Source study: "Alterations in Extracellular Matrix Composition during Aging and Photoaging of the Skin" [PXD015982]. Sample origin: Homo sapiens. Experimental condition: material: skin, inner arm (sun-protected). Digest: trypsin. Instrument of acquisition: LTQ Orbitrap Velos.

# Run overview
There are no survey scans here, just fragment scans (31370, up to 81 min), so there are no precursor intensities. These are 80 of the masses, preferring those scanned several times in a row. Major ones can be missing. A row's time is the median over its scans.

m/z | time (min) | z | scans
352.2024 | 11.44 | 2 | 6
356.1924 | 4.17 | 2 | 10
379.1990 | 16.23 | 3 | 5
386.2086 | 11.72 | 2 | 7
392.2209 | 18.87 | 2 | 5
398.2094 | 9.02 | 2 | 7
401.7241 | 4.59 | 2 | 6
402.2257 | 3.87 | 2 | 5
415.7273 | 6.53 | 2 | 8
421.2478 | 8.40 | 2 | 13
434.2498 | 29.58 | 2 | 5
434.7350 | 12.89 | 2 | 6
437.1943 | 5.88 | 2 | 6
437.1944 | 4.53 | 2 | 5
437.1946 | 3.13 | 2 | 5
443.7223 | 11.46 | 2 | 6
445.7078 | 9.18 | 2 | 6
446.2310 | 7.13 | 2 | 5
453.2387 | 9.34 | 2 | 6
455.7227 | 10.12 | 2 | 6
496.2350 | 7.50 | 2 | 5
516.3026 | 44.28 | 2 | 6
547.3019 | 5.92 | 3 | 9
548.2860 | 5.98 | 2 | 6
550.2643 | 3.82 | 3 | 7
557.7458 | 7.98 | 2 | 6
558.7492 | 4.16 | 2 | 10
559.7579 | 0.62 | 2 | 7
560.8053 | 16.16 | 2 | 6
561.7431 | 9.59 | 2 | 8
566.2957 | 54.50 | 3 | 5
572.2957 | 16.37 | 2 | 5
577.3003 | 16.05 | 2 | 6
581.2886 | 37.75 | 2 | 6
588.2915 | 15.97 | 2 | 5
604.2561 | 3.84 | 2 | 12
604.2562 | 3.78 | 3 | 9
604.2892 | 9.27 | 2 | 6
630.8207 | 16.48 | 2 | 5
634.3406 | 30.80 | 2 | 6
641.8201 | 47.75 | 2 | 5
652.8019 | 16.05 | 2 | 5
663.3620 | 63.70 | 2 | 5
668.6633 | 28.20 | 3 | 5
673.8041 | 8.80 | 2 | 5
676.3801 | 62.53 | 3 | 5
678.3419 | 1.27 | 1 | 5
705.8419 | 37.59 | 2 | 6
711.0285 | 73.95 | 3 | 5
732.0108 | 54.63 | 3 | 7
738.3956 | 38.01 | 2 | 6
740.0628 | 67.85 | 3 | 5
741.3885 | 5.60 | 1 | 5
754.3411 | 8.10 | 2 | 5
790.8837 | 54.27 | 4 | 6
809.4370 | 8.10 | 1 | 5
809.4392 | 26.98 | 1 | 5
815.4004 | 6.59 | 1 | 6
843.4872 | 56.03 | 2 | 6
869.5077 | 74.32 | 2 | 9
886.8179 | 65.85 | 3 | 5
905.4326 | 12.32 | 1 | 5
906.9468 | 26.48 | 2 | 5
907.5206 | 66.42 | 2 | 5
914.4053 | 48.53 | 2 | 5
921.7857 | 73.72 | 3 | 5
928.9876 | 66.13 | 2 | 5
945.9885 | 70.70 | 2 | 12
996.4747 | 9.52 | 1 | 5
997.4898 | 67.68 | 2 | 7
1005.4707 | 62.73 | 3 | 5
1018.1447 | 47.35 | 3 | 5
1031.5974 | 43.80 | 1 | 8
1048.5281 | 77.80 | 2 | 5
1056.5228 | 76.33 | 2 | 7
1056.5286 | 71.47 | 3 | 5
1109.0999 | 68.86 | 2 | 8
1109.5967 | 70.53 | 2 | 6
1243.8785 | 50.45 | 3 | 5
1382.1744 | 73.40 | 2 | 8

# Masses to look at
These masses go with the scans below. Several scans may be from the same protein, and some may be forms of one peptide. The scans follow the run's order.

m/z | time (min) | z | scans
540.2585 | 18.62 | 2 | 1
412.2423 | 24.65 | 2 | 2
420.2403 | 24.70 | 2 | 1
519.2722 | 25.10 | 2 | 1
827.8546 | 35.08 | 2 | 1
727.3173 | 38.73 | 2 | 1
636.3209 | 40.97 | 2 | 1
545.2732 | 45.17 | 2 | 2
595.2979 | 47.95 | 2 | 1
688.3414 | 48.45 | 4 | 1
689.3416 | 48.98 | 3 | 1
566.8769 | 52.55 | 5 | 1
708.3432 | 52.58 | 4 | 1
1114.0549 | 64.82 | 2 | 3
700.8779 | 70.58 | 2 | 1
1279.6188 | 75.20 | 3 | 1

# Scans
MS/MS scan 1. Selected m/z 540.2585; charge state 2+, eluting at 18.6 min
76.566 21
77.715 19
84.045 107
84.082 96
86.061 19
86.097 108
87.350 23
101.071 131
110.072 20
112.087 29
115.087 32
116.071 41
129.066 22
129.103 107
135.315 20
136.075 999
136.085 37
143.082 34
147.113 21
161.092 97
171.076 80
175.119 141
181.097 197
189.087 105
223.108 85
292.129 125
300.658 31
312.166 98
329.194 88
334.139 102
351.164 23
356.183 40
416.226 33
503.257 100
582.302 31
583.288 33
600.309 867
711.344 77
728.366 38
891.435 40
Peptide: TSYQPSSPGR, probability 99%
Source protein: Tripartite motif-containing protein 29 (TRIM29, Q14134)
Annotated peaks: 136.075 = immonium Y | 600.309 = y6 | 175.119 = y1 | 101.071 = immonium Q | 292.129 = int. YQ | 84.045 = immonium Q-NH3 | 189.087 = b2 | 334.139 = b3-H2O | 503.257 = y5 | 312.166 = y3-NH3 | 161.092 = a2 | 329.194 = y3 | 171.076 = b2-H2O | 711.344 = y7-NH3 | 891.435 = y8 | 728.366 = y7 | 583.288 = y6-NH3 | 416.226 = y4 | 300.658 = y6++ | 582.302 = y6-H2O | 112.087 = immonium R-NH3

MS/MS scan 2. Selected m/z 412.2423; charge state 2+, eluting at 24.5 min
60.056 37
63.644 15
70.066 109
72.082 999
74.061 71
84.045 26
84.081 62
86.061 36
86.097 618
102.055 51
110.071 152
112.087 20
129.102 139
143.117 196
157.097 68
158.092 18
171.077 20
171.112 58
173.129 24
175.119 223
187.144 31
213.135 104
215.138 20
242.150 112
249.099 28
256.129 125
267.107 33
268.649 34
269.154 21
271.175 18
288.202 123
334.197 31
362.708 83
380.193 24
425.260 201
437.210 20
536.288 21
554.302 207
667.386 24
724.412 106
Peptide: VGLEHLR, probability 99%
Source protein: Collagen alpha-3(VI) chain (COL6A3, P12111)
Annotated peaks: 72.082 = immonium V | 86.097 = immonium L/I | 175.119 = y1 | 554.302 = y4 | 425.260 = y3 | 143.117 = int. GL-CO | 110.071 = immonium H | 129.102 = a2 | 288.202 = y2 | 724.412 = y6 | 362.708 = y6++ | 157.097 = b2 | 171.112 = int. GL | 102.055 = immonium E | 267.107 = int. EH | 334.197 = y5++ | 249.099 = int. EH-H2O | 84.045 = immonium E-H2O | 380.193 = int. LEH | 667.386 = y5 | 536.288 = b5 | 437.210 = int. GLEH | 112.087 = immonium R-NH3 | 158.092 = y1-NH3 | 271.175 = y2-NH3

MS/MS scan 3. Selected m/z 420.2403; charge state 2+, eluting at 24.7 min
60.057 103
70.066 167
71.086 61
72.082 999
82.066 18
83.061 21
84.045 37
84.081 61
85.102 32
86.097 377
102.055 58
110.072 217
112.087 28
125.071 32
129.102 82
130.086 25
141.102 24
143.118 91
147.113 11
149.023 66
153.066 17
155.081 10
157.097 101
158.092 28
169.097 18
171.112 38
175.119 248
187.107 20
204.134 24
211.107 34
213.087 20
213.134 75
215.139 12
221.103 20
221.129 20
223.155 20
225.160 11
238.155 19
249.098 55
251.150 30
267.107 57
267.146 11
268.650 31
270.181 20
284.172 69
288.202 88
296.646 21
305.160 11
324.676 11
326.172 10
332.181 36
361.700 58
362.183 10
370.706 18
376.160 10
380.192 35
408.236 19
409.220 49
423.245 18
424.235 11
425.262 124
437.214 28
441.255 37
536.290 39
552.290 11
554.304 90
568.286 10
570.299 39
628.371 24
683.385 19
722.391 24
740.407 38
Peptide: VGLEH(ox)LR, probability 40%
Source protein: Collagen alpha-3(VI) chain (COL6A3, P12111), if the peptide is right
Annotated peaks: 72.082 = immonium V | 86.097 = immonium L/I | 175.119 = y1 | 110.072 = immonium H | 157.097 = b2 | 143.118 = int. GL-CO | 288.202 = y2 | 129.102 = a2 | 102.055 = immonium E | 361.700 = y6-H2O++ | 570.299 = y4 | 740.407 = y6 | 171.112 = int. GL | 441.255 = y3 | 84.045 = immonium E-H2O | 112.087 = immonium R-NH3 | 158.092 = y1-NH3 | 722.391 = y6-H2O | 270.181 = b3 | 683.385 = y5 | 423.245 = y3-H2O | 370.706 = y6++ | 267.146 = int. H(ox)L | 552.290 = y4-H2O

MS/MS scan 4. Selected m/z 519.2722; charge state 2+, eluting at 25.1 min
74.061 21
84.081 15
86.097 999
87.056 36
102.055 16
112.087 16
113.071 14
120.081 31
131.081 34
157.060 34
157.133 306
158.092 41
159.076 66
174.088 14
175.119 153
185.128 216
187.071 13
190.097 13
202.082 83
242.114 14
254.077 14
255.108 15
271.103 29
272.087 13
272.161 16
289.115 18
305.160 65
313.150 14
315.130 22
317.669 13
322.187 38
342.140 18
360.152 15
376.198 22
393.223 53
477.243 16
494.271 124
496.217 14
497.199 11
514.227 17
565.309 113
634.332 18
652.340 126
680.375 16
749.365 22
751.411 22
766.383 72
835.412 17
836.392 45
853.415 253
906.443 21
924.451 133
Peptide: IASNSATAFR, probability 99%
Source protein: Collagen alpha-3(VI) chain (COL6A3, P12111)
Annotated peaks: 86.097 = immonium L/I | 157.133 = a2 | 853.415 = y8 | 185.128 = b2 | 175.119 = y1 | 924.451 = y9 | 652.340 = y6 | 494.271 = y4 | 565.309 = y5 | 202.082 = int. SN | 766.383 = y7 | 159.076 = int. AS | 305.160 = y2-NH3 | 393.223 = y3 | 836.392 = y8-NH3 | 158.092 = y1-NH3 | 322.187 = y2 | 87.056 = immonium N | 131.081 = int. AS-CO | 120.081 = immonium F | 271.103 = int. SNS-H2O | 376.198 = y3-NH3 | 906.443 = y9-H2O | 74.061 = immonium T | 634.332 = y6-H2O | 289.115 = int. SNS | 835.412 = y8-H2O | 112.087 = immonium R-NH3 | 477.243 = y4-NH3 | 272.161 = b3 | 360.152 = int. ASNS | 174.088 = int. SN-CO | 317.669 = y6-H2O++

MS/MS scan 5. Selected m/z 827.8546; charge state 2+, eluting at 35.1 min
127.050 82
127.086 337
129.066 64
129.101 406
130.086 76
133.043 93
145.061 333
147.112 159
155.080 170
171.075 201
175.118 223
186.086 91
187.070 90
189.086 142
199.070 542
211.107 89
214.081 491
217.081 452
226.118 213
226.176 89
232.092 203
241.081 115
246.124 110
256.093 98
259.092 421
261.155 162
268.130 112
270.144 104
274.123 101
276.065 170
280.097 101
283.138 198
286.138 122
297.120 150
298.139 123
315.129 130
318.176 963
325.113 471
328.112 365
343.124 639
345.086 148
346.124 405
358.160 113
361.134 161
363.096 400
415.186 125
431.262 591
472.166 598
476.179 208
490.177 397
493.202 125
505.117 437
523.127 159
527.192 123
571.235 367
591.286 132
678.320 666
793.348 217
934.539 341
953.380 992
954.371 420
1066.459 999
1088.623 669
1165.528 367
Peptide: SGSEEVLC(cam)DSC(cam)IGNK, probability 99%
Source protein: Tripartite motif-containing protein 29 (TRIM29, Q14134)
Annotated peaks: 1066.459 = y9 | 953.380 = y8 | 318.176 = y3 | 678.320 = y6 | 343.124 = b4-H2O | 472.166 = b5-H2O | 431.262 = y4 | 199.070 = int. SE-H2O | 214.081 = b3-H2O | 217.081 = int. SE | 259.092 = int. EE | 129.101 = y1-H2O | 346.124 = int. SEE | 363.096 = int. C(cam)DS | 490.177 = b5 | 1165.528 = y10 | 571.235 = b6-H2O | 328.112 = int. SEE-H2O | 145.061 = b2 | 793.348 = y7 | 476.179 = int. LC(cam)DS | 232.092 = b3 | 276.065 = int. C(cam)D | 261.155 = y2 | 361.134 = b4 | 147.112 = y1 | 523.127 = int. C(cam)DSC(cam) | 345.086 = int. C(cam)DS-H2O | 189.086 = int. SE-CO | 591.286 = y5 | 241.081 = int. EE-H2O | 358.160 = int. EEV | 246.124 = int. LC(cam)-CO | 274.123 = int. LC(cam) | 133.043 = immonium C(cam) | 127.050 = b2-H2O | 130.086 = y1-NH3

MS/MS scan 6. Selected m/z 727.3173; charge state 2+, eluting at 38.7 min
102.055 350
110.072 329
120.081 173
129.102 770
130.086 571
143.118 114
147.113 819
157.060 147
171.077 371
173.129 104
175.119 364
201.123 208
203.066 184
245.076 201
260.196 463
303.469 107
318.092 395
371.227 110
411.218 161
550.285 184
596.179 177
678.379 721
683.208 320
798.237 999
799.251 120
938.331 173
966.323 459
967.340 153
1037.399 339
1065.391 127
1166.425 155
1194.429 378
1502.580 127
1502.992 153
Peptide: SDDEVDDPAVELK with a sodium ion in place of a proton (+21.982 Da) (unlocalised), probability 90%
Source protein: Collagen alpha-3(VI) chain (COL6A3, P12111)
Annotated peaks: 798.237 = b7 | 147.113 = y1 | 129.102 = y1-H2O | 130.086 = y1-NH3 | 260.196 = y2 | 966.323 = b9 | 318.092 = b3 | 1194.429 = b11 | 102.055 = immonium E | 1037.399 = a10 | 683.208 = b6 | 203.066 = b2 | 938.331 = a9 | 1065.391 = b10 | 371.227 = y3-H2O

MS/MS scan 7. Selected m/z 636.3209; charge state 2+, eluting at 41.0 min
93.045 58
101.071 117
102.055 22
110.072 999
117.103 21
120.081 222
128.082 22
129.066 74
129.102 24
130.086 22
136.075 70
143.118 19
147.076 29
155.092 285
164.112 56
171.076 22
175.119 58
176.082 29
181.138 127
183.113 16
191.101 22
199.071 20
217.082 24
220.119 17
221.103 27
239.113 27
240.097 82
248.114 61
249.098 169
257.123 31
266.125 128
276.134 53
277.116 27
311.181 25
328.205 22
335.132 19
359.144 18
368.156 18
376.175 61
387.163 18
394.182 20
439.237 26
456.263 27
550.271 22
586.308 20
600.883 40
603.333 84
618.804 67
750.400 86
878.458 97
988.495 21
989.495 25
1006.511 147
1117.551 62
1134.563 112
Peptide: HQQQFFQFR(+6), probability 99%
Source protein: Beta-galactosidase (lacZ, P00722, Escherichia coli)
Annotated peaks: 110.072 = immonium H | 120.081 = immonium F | 249.098 = b2-NH3 | 1006.511 = y7 | 266.125 = b2 | 181.138 = y1 | 101.071 = immonium Q | 1134.563 = y8 | 878.458 = y6 | 750.400 = y5 | 603.333 = y4 | 1117.551 = y8-NH3 | 248.114 = b2-H2O | 376.175 = b3-H2O | 164.112 = y1-NH3 | 276.134 = int. QF | 257.123 = int. QQ | 456.263 = y3 | 439.237 = y3-NH3 | 311.181 = y2-NH3 | 989.495 = y7-NH3 | 328.205 = y2 | 586.308 = y4-NH3 | 394.182 = b3

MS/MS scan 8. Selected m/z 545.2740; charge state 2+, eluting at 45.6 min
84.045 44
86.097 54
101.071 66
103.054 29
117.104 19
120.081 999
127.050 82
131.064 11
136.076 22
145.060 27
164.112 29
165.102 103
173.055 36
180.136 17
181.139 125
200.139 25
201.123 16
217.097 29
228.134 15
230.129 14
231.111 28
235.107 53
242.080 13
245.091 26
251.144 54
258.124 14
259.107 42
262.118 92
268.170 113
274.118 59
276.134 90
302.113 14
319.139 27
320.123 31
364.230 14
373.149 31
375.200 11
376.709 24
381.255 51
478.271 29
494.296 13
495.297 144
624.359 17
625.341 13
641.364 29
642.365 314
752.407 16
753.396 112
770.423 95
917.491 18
Peptide: GDFQFNISR(+6), probability 99%
Source protein: Beta-galactosidase (lacZ, P00722, Escherichia coli)
Annotated peaks: 120.081 = immonium F | 642.365 = y5 | 495.297 = y4 | 181.139 = y1 | 268.170 = y2 | 753.396 = y6-NH3 | 770.423 = y6 | 262.118 = int. FN | 276.134 = int. FQ | 101.071 = immonium Q | 86.097 = immonium L/I | 251.144 = y2-NH3 | 381.255 = y3 | 84.045 = immonium Q-NH3 | 173.055 = b2 | 320.123 = b3 | 478.271 = y4-NH3 | 164.112 = y1-NH3 | 145.060 = a2 | 200.139 = int. NI-CO | 376.709 = y6-H2O++ | 917.491 = y7 | 624.359 = y5-H2O | 201.123 = int. IS | 752.407 = y6-H2O | 228.134 = int. NI | 364.230 = y3-NH3 | 302.113 = b3-H2O | 625.341 = y5-NH3 | 375.200 = int. FNI

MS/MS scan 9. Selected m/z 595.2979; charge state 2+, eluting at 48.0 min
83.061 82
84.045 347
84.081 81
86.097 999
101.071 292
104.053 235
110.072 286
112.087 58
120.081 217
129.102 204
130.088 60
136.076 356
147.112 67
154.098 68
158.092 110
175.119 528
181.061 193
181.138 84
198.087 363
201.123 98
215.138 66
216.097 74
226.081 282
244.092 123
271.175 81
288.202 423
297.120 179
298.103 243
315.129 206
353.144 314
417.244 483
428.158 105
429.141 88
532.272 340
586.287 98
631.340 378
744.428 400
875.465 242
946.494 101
Peptide: QDAMLVDELR, probability 99%
Source protein: Eosinophil peroxidase (EPX, P11678)
Annotated peaks: 86.097 = immonium L/I | 175.119 = y1 | 417.244 = y3 | 288.202 = y2 | 744.428 = y6 | 631.340 = y5 | 84.045 = immonium E-H2O | 532.272 = y4 | 101.071 = a1 | 226.081 = b2-H2O | 298.103 = b3-NH3 | 875.465 = y7 | 104.053 = immonium M | 315.129 = b3 | 297.120 = b3-H2O | 244.092 = b2 | 158.092 = y1-NH3 | 428.158 = b4-H2O | 946.494 = y8 | 586.287 = precursor-H2O++ | 429.141 = b4-NH3 | 271.175 = y2-NH3 | 216.097 = a2 | 112.087 = immonium R-NH3

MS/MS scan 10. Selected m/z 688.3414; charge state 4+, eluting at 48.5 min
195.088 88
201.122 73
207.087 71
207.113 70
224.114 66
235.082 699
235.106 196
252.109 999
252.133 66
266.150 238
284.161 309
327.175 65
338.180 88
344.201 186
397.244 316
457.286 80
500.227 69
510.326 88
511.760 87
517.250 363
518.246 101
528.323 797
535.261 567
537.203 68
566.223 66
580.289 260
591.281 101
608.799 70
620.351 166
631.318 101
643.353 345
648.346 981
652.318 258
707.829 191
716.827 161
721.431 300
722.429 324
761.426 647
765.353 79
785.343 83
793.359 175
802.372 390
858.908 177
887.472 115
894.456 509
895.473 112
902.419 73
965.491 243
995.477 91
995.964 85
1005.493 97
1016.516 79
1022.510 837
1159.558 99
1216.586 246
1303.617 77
Peptide: NHPSVIIWSLGNESGHGANHDALYR(+6), probability 99%
Source protein: Beta-galactosidase (lacZ, P00722, Escherichia coli)
Annotated peaks: 252.109 = b2 | 648.346 = b6 | 1022.510 = y9 | 528.323 = y4 | 235.082 = b2-NH3 | 761.426 = b7 | 535.261 = b5 | 894.456 = y7 | 802.372 = y15++ | 517.250 = b5-H2O | 643.353 = y5 | 397.244 = int. PSVI | 284.161 = int. PSV | 580.289 = y10++ | 652.318 = y12++ | 1216.586 = y11 | 965.491 = y8 | 266.150 = int. PSV-H2O | 707.829 = y13-H2O++ | 344.201 = y2 | 858.908 = y16++ | 793.359 = y15-H2O++ | 620.351 = a6 | 716.827 = y13++ | 631.318 = b6-NH3 | 518.246 = b5-NH3 | 1159.558 = y10 | 1005.493 = y9-NH3 | 995.477 = y18++ | 195.088 = int. GH | 510.326 = int. PSVII | 511.760 = y9++ | 457.286 = y3 | 765.353 = b22+++ | 1016.516 = b9-H2O | 1303.617 = y12 | 201.122 = int. SL | 902.419 = y17++ | 608.799 = y11++ | 224.114 = a2 | 327.175 = y2-NH3

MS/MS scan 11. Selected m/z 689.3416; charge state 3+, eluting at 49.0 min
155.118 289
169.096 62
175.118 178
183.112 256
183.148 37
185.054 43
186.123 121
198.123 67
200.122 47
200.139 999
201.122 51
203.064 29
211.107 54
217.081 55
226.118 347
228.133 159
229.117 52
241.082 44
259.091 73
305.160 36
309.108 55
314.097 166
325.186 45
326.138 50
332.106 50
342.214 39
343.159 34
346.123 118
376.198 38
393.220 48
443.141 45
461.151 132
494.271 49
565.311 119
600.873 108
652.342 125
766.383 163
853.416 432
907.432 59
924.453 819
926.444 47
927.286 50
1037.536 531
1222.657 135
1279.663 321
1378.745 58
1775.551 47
Against scan 4, the neutral mass is about 1028.47 Da heavier. Recurring here: scan 4's y1, y3, y4, y5, y6, y7, y8 and y9.
Peptide: NIDSEEVGK(cam)IASNSATAFR, probability 85%
Source protein: Collagen alpha-3(VI) chain (COL6A3, P12111)
Annotated peaks: 200.139 = a2 | 924.453 = y9 | 1037.536 = y10 | 853.416 = y8 | 1279.663 = y12 | 175.118 = y1 | 314.097 = int. DSE-H2O | 766.383 = y7 | 228.133 = b2 | 1222.657 = y11 | 461.151 = int. DSEE | 652.342 = y6 | 565.311 = y5 | 346.123 = int. SEE | 259.091 = int. EE | 907.432 = y9-NH3 | 1378.745 = y13 | 217.081 = int. SE | 211.107 = b2-NH3 | 229.117 = int. ID | 201.122 = int. ID-CO | 326.138 = b3-NH3 | 332.106 = int. DSE | 494.271 = y4 | 393.220 = y3 | 241.082 = int. EE-H2O | 185.054 = int. DS-H2O | 342.214 = int. VGK(cam) | 376.198 = y3-NH3 | 305.160 = y2-NH3 | 343.159 = b3 | 203.064 = int. DS

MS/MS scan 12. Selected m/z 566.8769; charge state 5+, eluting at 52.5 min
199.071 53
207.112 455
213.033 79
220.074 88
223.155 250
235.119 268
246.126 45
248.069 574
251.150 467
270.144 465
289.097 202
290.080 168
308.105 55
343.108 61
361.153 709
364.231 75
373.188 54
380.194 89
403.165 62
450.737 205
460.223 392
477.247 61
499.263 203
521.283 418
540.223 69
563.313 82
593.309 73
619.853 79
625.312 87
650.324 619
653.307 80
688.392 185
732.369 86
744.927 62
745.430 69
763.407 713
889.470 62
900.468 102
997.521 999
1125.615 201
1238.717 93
Peptide: SC(cam)LVC(cam)QASFC(cam)ELHLKPHLEGAAFR, probability 99%
Source protein: Tripartite motif-containing protein 29 (TRIM29, Q14134)
Annotated peaks: 997.521 = y9 | 763.407 = y7 | 361.153 = b3 | 650.324 = y6 | 248.069 = b2 | 251.150 = int. LH | 521.283 = y5 | 460.223 = b4 | 235.119 = int. PH | 223.155 = int. LH-CO | 450.737 = y8++ | 499.263 = y9++ | 289.097 = int. C(cam)Q | 1125.615 = y10 | 290.080 = int. C(cam)E | 900.468 = y8 | 380.194 = int. ELH | 220.074 = a2 | 563.313 = y10++ | 619.853 = y11++ | 364.231 = int. LHL | 593.309 = y15+++ | 745.430 = y13++ 13C | 540.223 = int. C(cam)ELH | 744.927 = y13++ | 403.165 = int. C(cam)EL | 889.470 = y15++ | 477.247 = int. PHLE | 308.105 = int. FC(cam) | 373.188 = int. C(cam)LV

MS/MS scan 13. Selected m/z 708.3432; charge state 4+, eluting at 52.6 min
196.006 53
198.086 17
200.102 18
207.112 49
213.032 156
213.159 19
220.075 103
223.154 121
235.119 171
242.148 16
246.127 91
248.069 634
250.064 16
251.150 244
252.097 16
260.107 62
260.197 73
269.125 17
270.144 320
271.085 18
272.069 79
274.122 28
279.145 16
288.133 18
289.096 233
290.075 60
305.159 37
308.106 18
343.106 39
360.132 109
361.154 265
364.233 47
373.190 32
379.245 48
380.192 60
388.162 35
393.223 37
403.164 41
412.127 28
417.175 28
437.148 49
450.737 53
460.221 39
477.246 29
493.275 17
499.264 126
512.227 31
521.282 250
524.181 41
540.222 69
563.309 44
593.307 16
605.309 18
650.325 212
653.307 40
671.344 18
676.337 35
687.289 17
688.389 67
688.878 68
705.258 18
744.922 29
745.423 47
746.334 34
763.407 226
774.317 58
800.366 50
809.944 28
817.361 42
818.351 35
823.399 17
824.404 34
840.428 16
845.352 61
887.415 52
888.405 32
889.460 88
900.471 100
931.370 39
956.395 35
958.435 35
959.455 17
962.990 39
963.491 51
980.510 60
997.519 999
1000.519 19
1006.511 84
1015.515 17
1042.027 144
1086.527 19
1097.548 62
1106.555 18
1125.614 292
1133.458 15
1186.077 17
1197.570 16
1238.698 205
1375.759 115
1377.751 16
The same neutral mass as scan 12, at another charge and at about the same time. The peaks in common include that scan's y8++, y9, y9++, y10, y10++, y13++, y15++ and y15+++.
Peptide: SC(cam)LVC(cam)QASFC(cam)ELHLKPHLEGAAFR, probability 99%
Source protein: Tripartite motif-containing protein 29 (TRIM29, Q14134)
Annotated peaks: 997.519 = y9 | 248.069 = b2 | 1125.614 = y10 | 361.154 = b3 | 521.282 = y5 | 251.150 = int. LH | 289.096 = int. C(cam)Q | 763.407 = y7 | 650.325 = y6 | 1238.698 = y11 | 235.119 = int. PH | 1042.027 = y18++ | 499.264 = y9++ | 223.154 = int. LH-CO | 1375.759 = y12 | 360.132 = int. C(cam)QA | 220.075 = a2 | 900.471 = y8 | 246.127 = int. C(cam)L-CO | 889.460 = y15++ | 1006.511 = y17++ | 540.222 = int. C(cam)ELH | 688.389 = y12++ | 1097.548 = y19-NH3++ | 260.107 = int. VC(cam) | 380.192 = int. ELH | 450.737 = y8++ | 963.491 = y16++ 13C | 437.148 = int. FC(cam)E | 379.245 = int. HLK | 745.423 = y13++ 13C | 364.233 = int. LHL | 563.309 = y10++ | 524.181 = int. SFC(cam)E | 403.164 = int. C(cam)EL | 460.221 = b4 | 962.990 = y16++ | 305.159 = y2-NH3 | 393.223 = y3 | 388.162 = int. VC(cam)Q | 373.190 = int. C(cam)LV | 744.922 = y13++ | 477.246 = int. PHLE | 274.122 = int. C(cam)L | 213.159 = int. LV | 200.102 = int. QA | 308.106 = int. FC(cam) | 671.344 = y17+++ | 493.275 = int. ELHL | 1186.077 = y20++ | 593.307 = y15+++

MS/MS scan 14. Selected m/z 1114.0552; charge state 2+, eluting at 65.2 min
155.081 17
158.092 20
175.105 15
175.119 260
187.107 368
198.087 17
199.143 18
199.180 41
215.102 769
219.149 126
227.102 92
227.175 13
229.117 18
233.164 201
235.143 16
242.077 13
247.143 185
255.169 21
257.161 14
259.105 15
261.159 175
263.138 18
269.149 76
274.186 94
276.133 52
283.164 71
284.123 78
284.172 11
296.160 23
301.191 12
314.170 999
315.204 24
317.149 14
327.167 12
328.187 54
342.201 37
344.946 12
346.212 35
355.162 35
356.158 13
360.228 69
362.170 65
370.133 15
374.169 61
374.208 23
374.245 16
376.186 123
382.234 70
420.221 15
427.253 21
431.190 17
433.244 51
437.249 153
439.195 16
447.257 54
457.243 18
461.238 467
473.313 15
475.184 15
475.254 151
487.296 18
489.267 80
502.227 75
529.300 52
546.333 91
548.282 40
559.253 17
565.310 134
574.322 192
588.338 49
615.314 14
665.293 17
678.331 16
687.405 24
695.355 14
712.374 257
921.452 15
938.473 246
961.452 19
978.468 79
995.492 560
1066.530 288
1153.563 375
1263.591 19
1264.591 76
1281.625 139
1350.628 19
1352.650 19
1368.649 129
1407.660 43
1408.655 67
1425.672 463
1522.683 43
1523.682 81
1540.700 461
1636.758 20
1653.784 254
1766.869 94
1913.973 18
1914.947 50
Peptide: DVVFLIDGSQSAGPEFQYVR, probability 99%
Source protein: Collagen alpha-3(VI) chain (COL6A3, P12111)
Annotated peaks: 314.170 = b3 | 215.102 = b2 | 995.492 = y8 | 461.238 = b4 | 1425.672 = y13 | 1540.700 = y14 | 1153.563 = y10 | 187.107 = a2 | 1066.530 = y9 | 175.119 = y1 | 712.374 = y5 | 1653.784 = y15 | 938.473 = y7 | 233.164 = int. FL-CO | 574.322 = b5 | 247.143 = int. VF | 261.159 = int. FL | 437.249 = y3 | 1281.625 = y11 | 565.310 = y4 | 1368.649 = y12 | 219.149 = int. VF-CO | 1766.869 = y16 | 274.186 = y2 | 227.102 = int. PE | 1523.682 = y14-NH3 | 489.267 = int. FLID | 978.468 = y8-NH3 | 284.123 = int. GPE | 1264.591 = y11-NH3 | 502.227 = int. PEFQ | 360.228 = int. VFL | 1408.655 = y13-NH3 | 374.169 = int. PEF | 276.133 = int. FQ | 433.244 = a4 | 1407.660 = y13-H2O | 1522.683 = y14-H2O | 199.180 = int. LI-CO | 548.282 = y4-NH3 | 342.201 = int. LID | 346.212 = int. VVF | 355.162 = int. AGPE | 687.405 = b6 | 296.160 = b3-H2O | 1636.758 = y15-NH3 | 158.092 = y1-NH3 | 263.138 = int. YV | 199.143 = int. VV | 229.117 = int. ID | 155.081 = int. GP | 431.190 = int. GPEF | 665.293 = int. PEFQY | 235.143 = int. YV-CO | 439.195 = int. FQY | 374.245 = int. FLI | 473.313 = int. VFLI | 921.452 = y7-NH3 | 420.221 = y3-NH3 | 695.355 = y5-NH3 | 257.161 = y2-NH3 | 356.158 = int. PEF-H2O | 227.175 = int. LI

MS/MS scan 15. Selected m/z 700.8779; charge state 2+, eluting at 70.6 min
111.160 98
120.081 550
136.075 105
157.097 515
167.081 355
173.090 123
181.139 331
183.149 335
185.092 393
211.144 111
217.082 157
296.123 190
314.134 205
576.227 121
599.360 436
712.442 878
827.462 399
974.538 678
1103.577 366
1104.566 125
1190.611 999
Peptide: LPSEFDLSAFLR(+6), probability 99%
Source protein: Beta-galactosidase (lacZ, P00722, Escherichia coli)
Annotated peaks: 1190.611 = y10 | 712.442 = y6 | 974.538 = y8 | 120.081 = immonium F | 157.097 = int. PS-CO | 599.360 = y5 | 827.462 = y7 | 185.092 = int. PS | 1103.577 = y9 | 167.081 = int. PS-H2O | 183.149 = a2 | 181.139 = y1 | 314.134 = int. PSE | 296.123 = int. PSE-H2O | 217.082 = int. SE | 576.227 = int. PSEFD | 211.144 = b2

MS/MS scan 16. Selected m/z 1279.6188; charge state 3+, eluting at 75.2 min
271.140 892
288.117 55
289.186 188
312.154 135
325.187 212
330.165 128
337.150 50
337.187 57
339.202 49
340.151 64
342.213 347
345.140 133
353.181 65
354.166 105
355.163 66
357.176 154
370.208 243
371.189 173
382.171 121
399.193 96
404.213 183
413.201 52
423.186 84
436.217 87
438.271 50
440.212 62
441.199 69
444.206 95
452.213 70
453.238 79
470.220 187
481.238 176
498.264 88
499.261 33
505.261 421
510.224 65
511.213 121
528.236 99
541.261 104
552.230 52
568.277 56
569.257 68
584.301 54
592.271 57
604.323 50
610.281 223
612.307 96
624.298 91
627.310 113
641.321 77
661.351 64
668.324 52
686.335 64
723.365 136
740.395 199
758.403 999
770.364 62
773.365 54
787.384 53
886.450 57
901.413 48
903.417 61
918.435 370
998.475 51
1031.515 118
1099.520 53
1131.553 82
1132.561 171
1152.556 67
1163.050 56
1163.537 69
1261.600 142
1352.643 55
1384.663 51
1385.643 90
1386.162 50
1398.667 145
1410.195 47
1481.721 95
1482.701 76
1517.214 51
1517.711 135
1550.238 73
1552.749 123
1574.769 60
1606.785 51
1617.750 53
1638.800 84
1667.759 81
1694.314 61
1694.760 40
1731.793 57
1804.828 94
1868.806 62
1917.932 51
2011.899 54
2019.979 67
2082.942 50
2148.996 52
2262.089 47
Peptide: VGNVQELSELSEQVLETLHDAM(ox)HETLC(cam)PGVTDAAK, probability 99%
Source protein: Collagen alpha-3(VI) chain (COL6A3, P12111)
Annotated peaks: 758.403 = y8 | 271.140 = b3 | 505.261 = y5 | 918.435 = y9 | 342.213 = a4 | 370.208 = b4 | 610.281 = b6-NH3 | 740.395 = b7 | 289.186 = y3 | 470.220 = int. PGVTD | 404.213 = y4 | 481.238 = b5-NH3 | 371.189 = y8-NH3++ | 1132.561 = y11 | 357.176 = int. VQE | 1398.667 = y13 | 1261.600 = y12 | 723.365 = b7-NH3 | 312.154 = int. ELS-H2O | 345.140 = int. SEQ | 330.165 = int. ELS | 1552.749 = y15-CH4SO | 1031.515 = y10 | 627.310 = b6 | 541.261 = int. PGVTDA | 444.206 = int. SEQV | 1804.828 = y17-CH4SO | 498.264 = b5 | 1667.759 = y16-CH4SO | 353.181 = b4-NH3 | 661.351 = y7 | 1868.806 = y17 | 1163.050 = y21++ | 1352.643 = y25-CH4SO++ | 288.117 = int. TDA | 773.365 = y14++ | 1384.663 = y25++ | 2082.942 = y19 | 604.323 = y6 | 901.413 = y9-NH3

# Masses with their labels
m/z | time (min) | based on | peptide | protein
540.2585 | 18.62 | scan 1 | TSYQPSSPGR | TRIM29
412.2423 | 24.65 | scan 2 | VGLEHLR | COL6A3
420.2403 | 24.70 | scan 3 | VGLEH(ox)LR (only a guess) | COL6A3, if the peptide is right
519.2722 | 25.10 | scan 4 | IASNSATAFR | COL6A3
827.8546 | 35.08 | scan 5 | SGSEEVLC(cam)DSC(cam)IGNK | TRIM29
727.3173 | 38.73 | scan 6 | SDDEVDDPAVELK + a sodium ion in place of a proton (+21.982 Da) (site open) | COL6A3
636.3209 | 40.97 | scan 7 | HQQQFFQFR(+6) | lacZ
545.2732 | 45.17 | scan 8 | GDFQFNISR(+6) | lacZ
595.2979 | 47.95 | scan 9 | QDAMLVDELR | EPX
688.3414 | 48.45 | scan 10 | NHPSVIIWSLGNESGHGANHDALYR(+6) | lacZ
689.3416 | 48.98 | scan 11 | NIDSEEVGK(cam)IASNSATAFR | COL6A3
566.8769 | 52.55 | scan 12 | SC(cam)LVC(cam)QASFC(cam)ELHLKPHLEGAAFR | TRIM29
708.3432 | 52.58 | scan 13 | SC(cam)LVC(cam)QASFC(cam)ELHLKPHLEGAAFR | TRIM29
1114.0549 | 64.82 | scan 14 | DVVFLIDGSQSAGPEFQYVR | COL6A3
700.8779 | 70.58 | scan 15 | LPSEFDLSAFLR(+6) | lacZ
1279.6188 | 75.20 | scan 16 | VGNVQELSELSEQVLETLHDAM(ox)HETLC(cam)PGVTDAAK | COL6A3

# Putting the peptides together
- Scans 1, 5, 12 and 13: 3 peptides of Tripartite motif-containing protein 29 (TRIM29, Q14134). These scans cover residues 166-180, 186-209 and 483-492 of its 588 residues.
- Scans 2, 4, 6, 11, 14 and 16: 6 peptides of Collagen alpha-3(VI) chain (COL6A3, P12111). These scans cover residues 1233-1252, 1348-1360, 1721-1727 and 1780-1833 of its 3177 residues. Scan 3 may belong here too.
- Scans 7, 8, 10 and 15: 4 peptides of Beta-galactosidase (lacZ, P00722, Escherichia coli). These scans cover residues 168-179, 450-474, 623-631 and 954-962 of its 1024 residues.